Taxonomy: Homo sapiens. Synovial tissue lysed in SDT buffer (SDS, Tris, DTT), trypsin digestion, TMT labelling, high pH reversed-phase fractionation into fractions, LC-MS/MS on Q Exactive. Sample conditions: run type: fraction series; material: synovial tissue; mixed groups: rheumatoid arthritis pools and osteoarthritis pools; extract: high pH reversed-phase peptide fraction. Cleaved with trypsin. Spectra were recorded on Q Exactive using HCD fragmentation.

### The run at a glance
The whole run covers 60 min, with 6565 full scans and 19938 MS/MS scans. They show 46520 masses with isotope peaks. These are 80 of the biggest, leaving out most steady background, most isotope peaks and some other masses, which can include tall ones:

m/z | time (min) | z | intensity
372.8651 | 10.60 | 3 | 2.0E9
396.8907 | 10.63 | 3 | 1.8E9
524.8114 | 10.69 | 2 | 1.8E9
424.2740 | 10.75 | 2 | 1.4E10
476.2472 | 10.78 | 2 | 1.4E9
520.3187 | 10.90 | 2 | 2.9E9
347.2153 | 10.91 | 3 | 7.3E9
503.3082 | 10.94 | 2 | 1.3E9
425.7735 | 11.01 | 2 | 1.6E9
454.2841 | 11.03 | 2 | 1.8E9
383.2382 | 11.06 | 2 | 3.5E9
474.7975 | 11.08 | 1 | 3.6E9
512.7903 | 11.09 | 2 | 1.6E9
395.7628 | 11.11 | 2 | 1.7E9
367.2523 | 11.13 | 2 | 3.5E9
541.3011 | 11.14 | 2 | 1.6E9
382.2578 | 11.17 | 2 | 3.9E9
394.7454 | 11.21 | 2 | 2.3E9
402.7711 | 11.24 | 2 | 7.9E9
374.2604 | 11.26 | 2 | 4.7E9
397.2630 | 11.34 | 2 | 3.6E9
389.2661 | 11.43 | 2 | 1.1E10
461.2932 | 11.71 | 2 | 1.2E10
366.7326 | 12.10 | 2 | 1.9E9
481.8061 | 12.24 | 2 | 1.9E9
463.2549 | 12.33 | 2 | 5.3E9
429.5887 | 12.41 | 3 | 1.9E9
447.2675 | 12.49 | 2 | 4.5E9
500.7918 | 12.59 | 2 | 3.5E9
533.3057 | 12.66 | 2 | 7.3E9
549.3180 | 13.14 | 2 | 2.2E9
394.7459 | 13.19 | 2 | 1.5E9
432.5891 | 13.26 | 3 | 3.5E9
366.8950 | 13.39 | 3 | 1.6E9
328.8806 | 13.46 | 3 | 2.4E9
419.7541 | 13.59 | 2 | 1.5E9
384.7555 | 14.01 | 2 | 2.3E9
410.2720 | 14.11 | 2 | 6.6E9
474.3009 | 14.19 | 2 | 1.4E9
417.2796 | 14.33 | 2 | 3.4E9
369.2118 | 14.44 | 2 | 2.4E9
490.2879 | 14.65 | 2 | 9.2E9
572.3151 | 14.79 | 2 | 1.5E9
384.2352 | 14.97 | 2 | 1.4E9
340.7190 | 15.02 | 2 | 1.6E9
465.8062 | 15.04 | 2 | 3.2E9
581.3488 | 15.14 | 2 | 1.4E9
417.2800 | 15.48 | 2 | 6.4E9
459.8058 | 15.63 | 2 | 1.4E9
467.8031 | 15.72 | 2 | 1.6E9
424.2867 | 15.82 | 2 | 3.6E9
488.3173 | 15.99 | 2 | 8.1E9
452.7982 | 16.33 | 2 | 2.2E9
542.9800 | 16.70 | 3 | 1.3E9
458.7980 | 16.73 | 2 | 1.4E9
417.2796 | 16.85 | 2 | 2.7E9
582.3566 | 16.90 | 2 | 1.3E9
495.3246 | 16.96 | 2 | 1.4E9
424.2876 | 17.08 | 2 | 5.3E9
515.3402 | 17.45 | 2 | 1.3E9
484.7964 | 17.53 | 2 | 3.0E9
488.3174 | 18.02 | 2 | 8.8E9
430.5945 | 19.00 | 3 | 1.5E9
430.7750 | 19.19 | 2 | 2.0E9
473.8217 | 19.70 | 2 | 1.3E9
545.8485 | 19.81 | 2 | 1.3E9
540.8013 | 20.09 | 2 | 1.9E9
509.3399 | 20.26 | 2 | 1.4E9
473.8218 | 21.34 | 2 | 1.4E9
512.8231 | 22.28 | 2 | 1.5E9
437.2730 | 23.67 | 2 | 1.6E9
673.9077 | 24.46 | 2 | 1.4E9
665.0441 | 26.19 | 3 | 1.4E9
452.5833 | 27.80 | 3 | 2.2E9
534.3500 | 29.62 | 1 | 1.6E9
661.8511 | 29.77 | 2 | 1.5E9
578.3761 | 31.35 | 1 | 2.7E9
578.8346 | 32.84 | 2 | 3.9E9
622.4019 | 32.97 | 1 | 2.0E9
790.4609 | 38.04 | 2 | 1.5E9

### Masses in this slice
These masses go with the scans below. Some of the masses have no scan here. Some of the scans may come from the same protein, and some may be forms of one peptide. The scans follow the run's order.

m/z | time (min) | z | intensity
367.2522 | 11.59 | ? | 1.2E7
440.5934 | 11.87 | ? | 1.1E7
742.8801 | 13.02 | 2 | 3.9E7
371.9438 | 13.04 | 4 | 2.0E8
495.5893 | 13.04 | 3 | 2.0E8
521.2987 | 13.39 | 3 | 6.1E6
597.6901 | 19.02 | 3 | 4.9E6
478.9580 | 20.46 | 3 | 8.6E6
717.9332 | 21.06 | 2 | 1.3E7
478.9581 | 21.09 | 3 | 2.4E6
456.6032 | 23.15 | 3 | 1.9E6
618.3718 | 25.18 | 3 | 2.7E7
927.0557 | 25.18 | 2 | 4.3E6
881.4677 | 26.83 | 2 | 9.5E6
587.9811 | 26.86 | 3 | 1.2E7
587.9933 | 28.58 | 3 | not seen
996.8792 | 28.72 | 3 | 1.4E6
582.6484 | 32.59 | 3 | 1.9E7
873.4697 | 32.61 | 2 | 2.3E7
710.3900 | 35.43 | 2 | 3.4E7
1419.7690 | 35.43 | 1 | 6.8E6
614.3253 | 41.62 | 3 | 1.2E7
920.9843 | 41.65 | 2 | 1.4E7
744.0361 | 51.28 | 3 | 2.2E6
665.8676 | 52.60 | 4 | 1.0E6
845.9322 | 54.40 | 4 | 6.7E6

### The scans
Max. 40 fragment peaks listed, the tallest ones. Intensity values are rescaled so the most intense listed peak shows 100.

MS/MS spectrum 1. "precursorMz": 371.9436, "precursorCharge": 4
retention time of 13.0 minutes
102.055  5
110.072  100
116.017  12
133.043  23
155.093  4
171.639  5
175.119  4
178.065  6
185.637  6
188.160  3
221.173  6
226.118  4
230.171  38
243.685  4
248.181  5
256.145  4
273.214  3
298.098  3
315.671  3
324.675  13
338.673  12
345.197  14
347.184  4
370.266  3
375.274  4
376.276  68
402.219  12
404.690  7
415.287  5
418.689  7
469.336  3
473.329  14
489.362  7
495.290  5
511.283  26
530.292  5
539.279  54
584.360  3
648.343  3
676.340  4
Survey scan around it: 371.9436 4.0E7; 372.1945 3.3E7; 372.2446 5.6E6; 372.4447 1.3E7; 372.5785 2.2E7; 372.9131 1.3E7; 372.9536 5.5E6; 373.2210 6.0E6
Interpretation: [+229.1629]-DGHHC[+57.0215]C[+57.0215]LK[+229.1629] [0.99]
Source protein: Isoform 5 of Four and a half LIM domains protein 1 (FHL1, Q13642-5) (or a close relative)
Ions assigned: H immonium at 110.072, C(cam) immonium at 133.043, b4+++ at 226.118, tag ion at 230.171, int HC[+57.0215] at 298.098, b4++ at 338.673, b1 at 345.197, y1 at 376.276, b2 at 402.219, b5++ at 418.689, y2 at 489.362, a3 at 511.283, b3 at 539.279, a4 at 648.343, b4 at 676.340

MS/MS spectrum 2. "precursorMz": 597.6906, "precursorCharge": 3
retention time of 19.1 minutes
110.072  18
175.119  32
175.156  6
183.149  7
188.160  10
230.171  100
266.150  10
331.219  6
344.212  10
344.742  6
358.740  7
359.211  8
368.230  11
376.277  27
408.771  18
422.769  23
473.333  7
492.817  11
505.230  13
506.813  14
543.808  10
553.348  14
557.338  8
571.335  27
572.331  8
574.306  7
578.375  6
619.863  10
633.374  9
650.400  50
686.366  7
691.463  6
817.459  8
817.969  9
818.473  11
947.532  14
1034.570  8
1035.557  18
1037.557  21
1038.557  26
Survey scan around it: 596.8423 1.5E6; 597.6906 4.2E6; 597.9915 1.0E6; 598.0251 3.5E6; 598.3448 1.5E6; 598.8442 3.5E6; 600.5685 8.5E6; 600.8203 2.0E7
Interpretation: [+229.1629]-EK[+229.1629]QPAEPPAPLR [0.99]
Source protein: Tensin-1 (TNS1, Q9HBL0)
Ions assigned: y1 at 175.119, tag ion at 230.171, int PPA at 266.150, a1 at 331.219, b2++ at 358.740, b1 at 359.211, y3-NH3 at 368.230, b3++ at 422.769, b5++ at 506.813, y5 at 553.348, b6++ at 571.335, b7++ at 619.863, y6-NH3 at 633.374, y6 at 650.400, y9 at 947.532

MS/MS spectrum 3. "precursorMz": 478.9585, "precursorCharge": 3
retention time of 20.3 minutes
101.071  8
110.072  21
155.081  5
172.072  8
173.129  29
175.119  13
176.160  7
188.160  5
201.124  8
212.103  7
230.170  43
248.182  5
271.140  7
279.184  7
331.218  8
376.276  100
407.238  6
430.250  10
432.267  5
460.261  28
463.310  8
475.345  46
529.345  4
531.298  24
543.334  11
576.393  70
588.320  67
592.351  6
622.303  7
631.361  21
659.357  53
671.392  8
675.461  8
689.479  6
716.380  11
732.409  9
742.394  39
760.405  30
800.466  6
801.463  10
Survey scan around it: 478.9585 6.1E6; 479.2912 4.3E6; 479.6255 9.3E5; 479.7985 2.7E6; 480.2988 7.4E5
Interpretation: [+229.1629]-TEAGATVTVK[+229.1629] [0.99]
Source protein: Myosin-1 (MYH1, P12882) (or a close relative)
Ions assigned: int TV-CO at 173.129, int TV at 201.124, tag ion at 230.170, b1 at 331.218, y1 at 376.276, a2 at 432.267, b2 at 460.261, y2 at 475.345, b3 at 531.298, y3 at 576.393, b4 at 588.320, a5 at 631.361, b5 at 659.357, y4 at 675.461, a6 at 732.409, b6-H2O at 742.394, b6 at 760.405

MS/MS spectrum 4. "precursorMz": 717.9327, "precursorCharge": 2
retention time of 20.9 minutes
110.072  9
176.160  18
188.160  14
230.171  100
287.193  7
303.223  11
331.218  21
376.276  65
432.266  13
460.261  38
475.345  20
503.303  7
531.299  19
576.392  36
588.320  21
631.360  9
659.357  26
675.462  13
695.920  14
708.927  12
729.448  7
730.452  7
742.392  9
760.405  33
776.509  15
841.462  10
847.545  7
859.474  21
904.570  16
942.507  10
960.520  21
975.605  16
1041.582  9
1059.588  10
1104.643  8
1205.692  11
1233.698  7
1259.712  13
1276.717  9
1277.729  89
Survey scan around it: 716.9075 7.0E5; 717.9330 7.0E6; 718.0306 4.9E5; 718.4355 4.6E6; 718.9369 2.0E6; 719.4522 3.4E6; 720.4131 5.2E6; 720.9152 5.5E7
The same neutral mass as scan 3, at another charge. Recurring here: that scan's b3, b4, b5, b6, y1, y2, y3 and y4.
Interpretation: [+229.1629]-TEAGATVTVK[+229.1629] [0.99]
Source protein: Myosin-1 (MYH1, P12882) (or a close relative)
Ions assigned: tag ion at 230.171, a1 at 303.223, b1 at 331.218, y1 at 376.276, a2 at 432.266, b2 at 460.261, y2 at 475.345, a3 at 503.303, b3 at 531.299, y3 at 576.392, b4 at 588.320, a5 at 631.360, b5 at 659.357, y4 at 675.462, precursor-H2O++ at 708.927, b6-H2O at 742.392, b6 at 760.405, y5 at 776.509, b7-H2O at 841.462, y6 at 847.545, b7 at 859.474, y7 at 904.570, b8-H2O at 942.507, b8 at 960.520, y8 at 975.605, b9-H2O at 1041.582, b9 at 1059.588, y9 at 1104.643

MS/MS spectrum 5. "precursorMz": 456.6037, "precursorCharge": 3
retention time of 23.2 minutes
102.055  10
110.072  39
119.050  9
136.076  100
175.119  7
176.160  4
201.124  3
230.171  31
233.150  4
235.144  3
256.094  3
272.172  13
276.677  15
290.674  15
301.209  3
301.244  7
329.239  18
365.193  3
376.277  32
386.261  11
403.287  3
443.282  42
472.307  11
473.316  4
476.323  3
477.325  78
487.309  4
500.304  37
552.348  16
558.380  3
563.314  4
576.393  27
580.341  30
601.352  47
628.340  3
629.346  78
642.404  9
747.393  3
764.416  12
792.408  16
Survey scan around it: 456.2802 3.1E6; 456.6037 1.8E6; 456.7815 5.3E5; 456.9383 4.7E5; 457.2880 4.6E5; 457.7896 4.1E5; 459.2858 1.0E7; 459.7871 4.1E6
Interpretation: [+229.1629]-VGNEYVTK[+229.1629] [0.99]
Source protein: Myosin-1 (MYH1, P12882) (or a close relative)
Ions assigned: E immonium at 102.055, Y immonium at 136.076, int VT at 201.124, tag ion at 230.171, a1 at 301.244, b1 at 329.239, y1 at 376.277, b2 at 386.261, a3 at 472.307, y2 at 477.325, b3 at 500.304, y3-H2O at 558.380, y3 at 576.393, a4 at 601.352, b4 at 629.346, a5 at 764.416, b5 at 792.408

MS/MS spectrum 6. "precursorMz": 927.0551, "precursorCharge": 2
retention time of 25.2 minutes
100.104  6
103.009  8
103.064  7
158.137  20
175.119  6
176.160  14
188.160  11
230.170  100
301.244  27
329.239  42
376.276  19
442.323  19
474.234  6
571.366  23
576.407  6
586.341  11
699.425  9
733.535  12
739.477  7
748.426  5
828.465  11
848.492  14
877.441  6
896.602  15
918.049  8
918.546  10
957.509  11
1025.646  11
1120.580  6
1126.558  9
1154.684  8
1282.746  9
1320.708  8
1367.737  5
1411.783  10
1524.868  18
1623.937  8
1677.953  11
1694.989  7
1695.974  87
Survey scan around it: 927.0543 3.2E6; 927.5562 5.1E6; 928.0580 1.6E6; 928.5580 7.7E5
Interpretation: [+229.1629]-VLEQEEYK[+229.1629]K[+229.1629] [0.99]
Source protein: Myosin-1 (MYH1, P12882) (or a close relative)
Ions assigned: tag ion at 230.170, a1 at 301.244, b1 at 329.239, y1 at 376.276, b2 at 442.323, b3 at 571.366, b4 at 699.425, y2 at 733.535, b5 at 828.465, y3 at 896.602, precursor-H2O++ at 918.049, precursor-NH3++ at 918.546, b6 at 957.509, y4 at 1025.646, b7 at 1120.580, y5 at 1154.684, y6 at 1282.746, y7 at 1411.783, y8 at 1524.868

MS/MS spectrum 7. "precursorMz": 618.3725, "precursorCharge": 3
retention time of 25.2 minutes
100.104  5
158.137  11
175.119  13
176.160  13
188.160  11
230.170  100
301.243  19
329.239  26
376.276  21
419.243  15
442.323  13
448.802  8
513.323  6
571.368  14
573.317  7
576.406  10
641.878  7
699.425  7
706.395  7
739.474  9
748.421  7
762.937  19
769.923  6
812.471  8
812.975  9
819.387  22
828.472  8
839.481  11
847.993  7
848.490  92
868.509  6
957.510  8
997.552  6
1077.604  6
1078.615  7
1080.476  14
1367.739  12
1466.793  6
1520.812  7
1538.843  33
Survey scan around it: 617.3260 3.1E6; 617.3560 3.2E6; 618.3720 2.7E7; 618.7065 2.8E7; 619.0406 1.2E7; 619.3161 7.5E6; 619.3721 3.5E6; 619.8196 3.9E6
Same neutral mass as scan 6, at another charge and at about the same time. Recurring here: that scan's b1, b2, b3, b4, b5, b6 and y1.
Interpretation: [+229.1629]-VLEQEEYK[+229.1629]K[+229.1629] [0.99]
Source protein: Myosin-1 (MYH1, P12882) (or a close relative)
Ions assigned: tag ion at 230.170, a1 at 301.243, b1 at 329.239, y1 at 376.276, b2 at 442.323, y3++ at 448.802, y4++ at 513.323, b3 at 571.368, y6++ at 641.878, b4 at 699.425, y7++ at 706.395, y8++ at 762.937, b5 at 828.472, b6 at 957.510

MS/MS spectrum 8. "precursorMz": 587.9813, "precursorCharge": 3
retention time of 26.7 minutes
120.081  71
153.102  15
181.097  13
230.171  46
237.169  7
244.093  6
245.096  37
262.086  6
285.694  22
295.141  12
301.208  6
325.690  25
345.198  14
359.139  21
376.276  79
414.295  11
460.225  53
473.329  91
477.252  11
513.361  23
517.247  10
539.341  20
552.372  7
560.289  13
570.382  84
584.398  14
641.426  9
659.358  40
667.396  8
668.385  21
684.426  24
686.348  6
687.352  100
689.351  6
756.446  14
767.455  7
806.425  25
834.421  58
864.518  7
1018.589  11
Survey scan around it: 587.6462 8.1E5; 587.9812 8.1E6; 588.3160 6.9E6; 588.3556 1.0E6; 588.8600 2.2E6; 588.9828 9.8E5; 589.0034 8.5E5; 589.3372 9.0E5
Interpretation: [+229.1629]-DDQVFPM[+15.9949]NPPK[+229.1629] [0.99]
Source protein: Myosin-1 (MYH1, P12882) (or a close relative)
Ions assigned: F immonium at 120.081, tag ion at 230.171, y2++ at 237.169, int DQ at 244.093, int PM[+15.9949] at 245.096, int M[+15.9949]N at 262.086, y3++ at 285.694, b1 at 345.198, int PM[+15.9949]N at 359.139, y1 at 376.276, b2 at 460.225, y2 at 473.329, y3-H2O at 552.372, a3 at 560.289, y3 at 570.382, a4 at 659.358, y4-NH3 at 667.396, y4 at 684.426, b4 at 687.352, a5 at 806.425, b5 at 834.421, y6-CH4SO at 864.518

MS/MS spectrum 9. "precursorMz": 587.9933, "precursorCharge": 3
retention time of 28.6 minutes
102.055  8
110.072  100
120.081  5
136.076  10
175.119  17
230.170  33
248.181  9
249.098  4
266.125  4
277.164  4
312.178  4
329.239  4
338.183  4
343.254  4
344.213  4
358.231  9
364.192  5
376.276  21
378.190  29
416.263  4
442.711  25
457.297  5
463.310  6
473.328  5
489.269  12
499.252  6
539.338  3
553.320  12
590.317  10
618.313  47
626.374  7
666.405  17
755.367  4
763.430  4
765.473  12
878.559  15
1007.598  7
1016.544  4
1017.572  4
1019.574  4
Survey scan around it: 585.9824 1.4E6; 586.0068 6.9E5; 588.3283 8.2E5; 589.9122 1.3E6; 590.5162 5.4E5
Interpretation: [+229.1629]-GAMEHELVLHQLR [0.99]
Source protein: Myosin-1 (MYH1, P12882) (or a close relative)
Ions assigned: E immonium at 102.055, H immonium at 110.072, y1 at 175.119, tag ion at 230.170, int HQ at 266.125, y4++ at 277.164, b2 at 358.231, b5++ at 378.190, y3 at 416.263, b6++ at 442.711, b3 at 489.269, b7++ at 499.252, y4 at 553.320, a4 at 590.317, b4 at 618.313, y5 at 666.405, b5 at 755.367, y6 at 765.473, y7 at 878.559, y8 at 1007.598

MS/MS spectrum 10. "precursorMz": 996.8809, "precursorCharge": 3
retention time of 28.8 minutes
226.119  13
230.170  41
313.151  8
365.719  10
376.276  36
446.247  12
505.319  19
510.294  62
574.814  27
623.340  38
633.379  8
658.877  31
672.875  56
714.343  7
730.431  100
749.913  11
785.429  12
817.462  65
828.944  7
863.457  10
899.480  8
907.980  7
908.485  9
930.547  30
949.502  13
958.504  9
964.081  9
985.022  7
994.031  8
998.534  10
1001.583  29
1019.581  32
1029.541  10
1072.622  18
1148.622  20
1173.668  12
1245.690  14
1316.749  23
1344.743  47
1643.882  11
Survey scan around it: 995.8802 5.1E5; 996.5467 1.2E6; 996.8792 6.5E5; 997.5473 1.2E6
Interpretation: [+229.1629]-TDK[+229.1629]TDEPVPGASSATAALSPQEK[+229.1629] at M+1 [0.99]
Source protein: Tensin-1 (TNS1, Q9HBL0)
Ions assigned: int PQ at 226.119, tag ion at 230.170, int SPQ at 313.151, y4++ at 365.719, y1 at 376.276, b2 at 446.247, y2 at 505.319, b5++ at 510.294, b6++ at 574.814, b7++ at 623.340, y3 at 633.379, b8++ at 672.875, y4 at 730.431, b10++ at 749.913, b11++ at 785.429, y5 at 817.462, b12++ at 828.944, b13-H2O++ at 863.457, b14++ at 907.980, b14++ 13C at 908.485, y6 at 930.547, b15-H2O++ at 949.502, b15++ at 958.504, y18++ at 985.022, b16++ at 994.031, y7 at 1001.583, b5 at 1019.581, b17++ at 1029.541, y8 at 1072.622, b6 at 1148.622, y9 at 1173.668, a8 at 1316.749, b8 at 1344.743, y15 at 1643.882

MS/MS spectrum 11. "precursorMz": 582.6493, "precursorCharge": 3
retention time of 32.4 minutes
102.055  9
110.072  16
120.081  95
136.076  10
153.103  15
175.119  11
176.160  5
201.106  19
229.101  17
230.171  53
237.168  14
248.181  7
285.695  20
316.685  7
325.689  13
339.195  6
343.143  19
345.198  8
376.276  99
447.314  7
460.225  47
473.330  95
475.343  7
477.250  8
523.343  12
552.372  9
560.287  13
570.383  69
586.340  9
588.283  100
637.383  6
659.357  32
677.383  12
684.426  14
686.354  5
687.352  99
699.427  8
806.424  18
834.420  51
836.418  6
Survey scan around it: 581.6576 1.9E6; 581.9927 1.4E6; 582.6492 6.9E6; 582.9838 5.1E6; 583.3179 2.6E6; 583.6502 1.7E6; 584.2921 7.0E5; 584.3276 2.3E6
Relative to scan 8, the neutral mass is about 16.00 Da lighter. The peaks in common include that scan's b4, b5, y1, y2, y2++, y3, y3++ and y4.
Interpretation: [+229.1629]-DDQVFPMNPPK[+229.1629] [0.99]
Source protein: Myosin-1 (MYH1, P12882) (or a close relative)
Ions assigned: F immonium at 120.081, int PM-CO at 201.106, int PM at 229.101, tag ion at 230.171, y2++ at 237.168, y3++ at 285.695, int PMN at 343.143, b1 at 345.198, y1 at 376.276, b2 at 460.225, y2 at 473.330, y3-H2O at 552.372, a3 at 560.287, y3 at 570.383, b3 at 588.283, a4 at 659.357, y4 at 684.426, b4 at 687.352, a5 at 806.424, b5 at 834.420

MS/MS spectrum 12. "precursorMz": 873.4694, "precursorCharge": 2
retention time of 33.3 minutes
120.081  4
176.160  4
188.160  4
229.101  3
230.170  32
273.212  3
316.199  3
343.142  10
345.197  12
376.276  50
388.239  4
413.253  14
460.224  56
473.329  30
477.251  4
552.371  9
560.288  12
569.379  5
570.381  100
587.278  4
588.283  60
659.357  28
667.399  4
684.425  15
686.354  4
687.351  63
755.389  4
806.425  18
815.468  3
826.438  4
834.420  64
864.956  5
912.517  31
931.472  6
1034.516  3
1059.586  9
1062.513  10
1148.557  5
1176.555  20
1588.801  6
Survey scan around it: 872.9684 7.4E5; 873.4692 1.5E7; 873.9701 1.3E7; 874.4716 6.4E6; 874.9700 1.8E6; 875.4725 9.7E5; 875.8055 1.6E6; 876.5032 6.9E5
Same neutral mass as scan 11, at another charge. Shared peaks include that scan's b2, b3, b4, b5, y1, y2, y3 and y4.
Interpretation: [+229.1629]-DDQVFPMNPPK[+229.1629] [0.99]
Source protein: Myosin-1 (MYH1, P12882) (or a close relative)
Ions assigned: F immonium at 120.081, int PM at 229.101, tag ion at 230.170, int PMN at 343.142, b1 at 345.197, y1 at 376.276, b2 at 460.224, y2 at 473.329, y3-H2O at 552.371, a3 at 560.288, y3 at 570.381, b3 at 588.283, a4 at 659.357, y4-NH3 at 667.399, y4 at 684.425, b4 at 687.351, a5 at 806.425, y5 at 815.468, b5 at 834.420, precursor-NH3++ at 864.956, y6 at 912.517, b6 at 931.472, a7 at 1034.516, y7 at 1059.586, b7 at 1062.513, a8 at 1148.557, b8 at 1176.555

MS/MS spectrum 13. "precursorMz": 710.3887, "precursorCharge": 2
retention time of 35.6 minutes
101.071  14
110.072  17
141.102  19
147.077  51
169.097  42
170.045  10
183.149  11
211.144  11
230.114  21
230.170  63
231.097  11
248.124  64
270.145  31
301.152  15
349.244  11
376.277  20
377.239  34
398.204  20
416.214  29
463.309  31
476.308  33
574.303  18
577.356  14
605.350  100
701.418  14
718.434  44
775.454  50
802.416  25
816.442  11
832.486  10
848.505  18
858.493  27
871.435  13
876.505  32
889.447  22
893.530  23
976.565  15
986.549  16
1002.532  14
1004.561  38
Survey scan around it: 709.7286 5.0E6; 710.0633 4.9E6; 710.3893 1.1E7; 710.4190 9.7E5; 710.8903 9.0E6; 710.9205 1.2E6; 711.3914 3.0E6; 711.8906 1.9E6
Interpretation: [+229.1629]-FVELGTQPATQ [0.99]
Source protein: Apolipoprotein A-II (APOA2, P02652)
Ions assigned: Q immonium at 101.071, int PA-CO at 141.102, y1 at 147.077, int PA at 169.097, y2-H2O at 230.114, tag ion at 230.170, y2-NH3 at 231.097, y2 at 248.124, int PAT at 270.145, y3-H2O at 301.152, a1 at 349.244, b1 at 377.239, y4-H2O at 398.204, y4 at 416.214, b2 at 476.308, a3 at 577.356, b3 at 605.350, b4 at 718.434, b5 at 775.454, a6 at 848.505, b6-H2O at 858.493, b6 at 876.505, a7 at 976.565, b7-H2O at 986.549, b7 at 1004.561

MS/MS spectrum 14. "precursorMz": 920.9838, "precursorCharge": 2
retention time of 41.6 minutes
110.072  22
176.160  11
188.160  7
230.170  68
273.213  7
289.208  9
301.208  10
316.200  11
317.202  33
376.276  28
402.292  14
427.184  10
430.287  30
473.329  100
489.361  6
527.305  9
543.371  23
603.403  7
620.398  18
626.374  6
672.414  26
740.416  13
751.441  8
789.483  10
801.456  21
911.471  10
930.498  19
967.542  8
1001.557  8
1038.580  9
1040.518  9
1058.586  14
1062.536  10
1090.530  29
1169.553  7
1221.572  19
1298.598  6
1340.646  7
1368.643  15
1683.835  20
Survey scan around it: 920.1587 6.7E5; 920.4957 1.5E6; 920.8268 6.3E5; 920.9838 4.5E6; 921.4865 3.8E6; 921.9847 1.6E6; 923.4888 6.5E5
Interpretation: [+229.1629]-SILEEEC[+57.0215]MFPK[+229.1629] [0.99]
Source protein: Myosin-1 (MYH1, P12882) (or a close relative)
Ions assigned: tag ion at 230.170, a1 at 289.208, b1 at 317.202, y1 at 376.276, a2 at 402.292, b2 at 430.287, y2 at 473.329, b3 at 543.371, y3 at 620.398, b4 at 672.414, y4 at 751.441, b5 at 801.456, y5 at 911.471, b6 at 930.498, y6 at 1040.518, a7 at 1062.536, b7 at 1090.530, y7 at 1169.553, b8 at 1221.572, y8 at 1298.598, a9 at 1340.646, b9 at 1368.643

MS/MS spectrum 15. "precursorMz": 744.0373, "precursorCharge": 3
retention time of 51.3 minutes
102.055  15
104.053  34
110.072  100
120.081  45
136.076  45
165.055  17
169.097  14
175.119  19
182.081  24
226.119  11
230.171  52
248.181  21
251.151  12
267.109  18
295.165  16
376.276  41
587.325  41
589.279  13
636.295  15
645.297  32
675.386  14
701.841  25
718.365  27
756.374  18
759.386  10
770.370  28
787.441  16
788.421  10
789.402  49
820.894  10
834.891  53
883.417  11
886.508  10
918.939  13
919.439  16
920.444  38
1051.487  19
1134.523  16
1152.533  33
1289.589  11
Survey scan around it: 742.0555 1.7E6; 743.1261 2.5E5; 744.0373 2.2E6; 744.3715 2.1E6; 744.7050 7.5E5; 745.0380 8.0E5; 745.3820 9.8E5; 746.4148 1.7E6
Interpretation: [+229.1629]-IEDMAMMTHLHEPAVLY [0.99]
Source protein: Myosin-1 (MYH1, P12882) (or a close relative)
Ions assigned: E immonium at 102.055, M immonium at 104.053, H immonium at 110.072, Y immonium at 136.076, int PA at 169.097, y1 at 182.081, tag ion at 230.171, int HL at 251.151, int HE at 267.109, y2 at 295.165, b3 at 587.325, b9-H2O++ at 636.295, b9++ at 645.297, b10++ at 701.841, b4 at 718.365, b11++ at 770.370, b5 at 789.402, b12++ at 834.891, b13++ at 883.417, b14++ at 918.939, b14++ 13C at 919.439, b6 at 920.444, b7 at 1051.487, b8-H2O at 1134.523, b8 at 1152.533, b9 at 1289.589

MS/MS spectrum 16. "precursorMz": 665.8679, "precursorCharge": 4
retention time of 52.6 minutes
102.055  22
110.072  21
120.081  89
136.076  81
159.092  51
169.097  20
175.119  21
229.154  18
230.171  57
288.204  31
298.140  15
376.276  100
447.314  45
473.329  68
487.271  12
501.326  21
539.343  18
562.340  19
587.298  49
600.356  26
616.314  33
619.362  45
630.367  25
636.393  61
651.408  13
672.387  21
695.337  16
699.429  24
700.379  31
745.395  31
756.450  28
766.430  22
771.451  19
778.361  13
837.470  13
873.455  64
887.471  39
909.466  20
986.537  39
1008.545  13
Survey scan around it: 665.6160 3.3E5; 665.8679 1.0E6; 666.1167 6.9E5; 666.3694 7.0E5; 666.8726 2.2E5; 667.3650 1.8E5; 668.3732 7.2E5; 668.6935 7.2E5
Interpretation: [+229.1629]-GTLEDQIISANPLLEAFGN[+0.9840]AK[+229.1629] [0.99]
Source protein: Myosin-1 (MYH1, P12882) (or a close relative)
Ions assigned: E immonium at 102.055, F immonium at 120.081, tag ion at 230.171, y1 at 376.276, y2 at 447.314, a3 at 473.329, b3 at 501.326, y3 at 562.340, y4 at 619.362, b4 at 630.367, b5 at 745.395, y5 at 766.430, y6 at 837.470, b6 at 873.455, b7 at 986.537

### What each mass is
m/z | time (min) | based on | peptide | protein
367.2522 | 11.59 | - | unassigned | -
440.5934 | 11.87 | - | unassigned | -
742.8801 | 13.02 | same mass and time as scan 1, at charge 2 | [+229.1629]-DGHHC[+57.0215]C[+57.0215]LK[+229.1629] | FHL1 (or a close relative)
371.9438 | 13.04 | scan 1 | [+229.1629]-DGHHC[+57.0215]C[+57.0215]LK[+229.1629] | FHL1 (or a close relative)
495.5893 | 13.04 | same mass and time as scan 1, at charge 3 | [+229.1629]-DGHHC[+57.0215]C[+57.0215]LK[+229.1629] | FHL1 (or a close relative)
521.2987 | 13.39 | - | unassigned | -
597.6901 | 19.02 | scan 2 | [+229.1629]-EK[+229.1629]QPAEPPAPLR | TNS1
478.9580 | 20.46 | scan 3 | [+229.1629]-TEAGATVTVK[+229.1629] | MYH1 (or a close relative)
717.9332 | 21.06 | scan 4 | [+229.1629]-TEAGATVTVK[+229.1629] | MYH1 (or a close relative)
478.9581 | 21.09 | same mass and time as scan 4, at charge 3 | [+229.1629]-TEAGATVTVK[+229.1629] | MYH1 (or a close relative)
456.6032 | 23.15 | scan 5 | [+229.1629]-VGNEYVTK[+229.1629] | MYH1 (or a close relative)
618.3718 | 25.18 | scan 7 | [+229.1629]-VLEQEEYK[+229.1629]K[+229.1629] | MYH1 (or a close relative)
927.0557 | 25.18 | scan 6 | [+229.1629]-VLEQEEYK[+229.1629]K[+229.1629] | MYH1 (or a close relative)
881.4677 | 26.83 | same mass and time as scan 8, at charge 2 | [+229.1629]-DDQVFPM[+15.9949]NPPK[+229.1629] | MYH1 (or a close relative)
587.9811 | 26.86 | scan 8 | [+229.1629]-DDQVFPM[+15.9949]NPPK[+229.1629] | MYH1 (or a close relative)
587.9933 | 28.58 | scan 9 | [+229.1629]-GAMEHELVLHQLR | MYH1 (or a close relative)
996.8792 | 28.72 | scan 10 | [+229.1629]-TDK[+229.1629]TDEPVPGASSATAALSPQEK[+229.1629] at M+1 | TNS1
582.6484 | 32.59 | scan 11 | [+229.1629]-DDQVFPMNPPK[+229.1629] | MYH1 (or a close relative)
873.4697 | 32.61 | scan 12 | [+229.1629]-DDQVFPMNPPK[+229.1629] | MYH1 (or a close relative)
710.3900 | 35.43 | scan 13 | [+229.1629]-FVELGTQPATQ | APOA2
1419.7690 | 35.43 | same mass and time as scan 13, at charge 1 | [+229.1629]-FVELGTQPATQ | APOA2
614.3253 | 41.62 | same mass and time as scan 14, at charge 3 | [+229.1629]-SILEEEC[+57.0215]MFPK[+229.1629] | MYH1 (or a close relative)
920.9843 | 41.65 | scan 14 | [+229.1629]-SILEEEC[+57.0215]MFPK[+229.1629] | MYH1 (or a close relative)
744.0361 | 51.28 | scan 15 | [+229.1629]-IEDMAMMTHLHEPAVLY | MYH1 (or a close relative)
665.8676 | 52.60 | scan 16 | [+229.1629]-GTLEDQIISANPLLEAFGN[+0.9840]AK[+229.1629] | MYH1 (or a close relative)
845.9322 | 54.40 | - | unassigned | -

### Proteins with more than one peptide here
- Scans 2 and 10: 2 peptides of Tensin-1 (TNS1, Q9HBL0). These scans cover residues 540-562 and 1008-1019 of its 1839 residues.
- Scans 3, 4, 5, 6, 7, 8, 9, 11, 12, 14, 15 and 16: 8 peptides of Myosin-1 (MYH1, P12882). These scans cover residues 64-84, 88-104, 217-237, 409-416, 498-506, 535-545 and 686-698 of its 1939 residues. Each could also come from a close relative.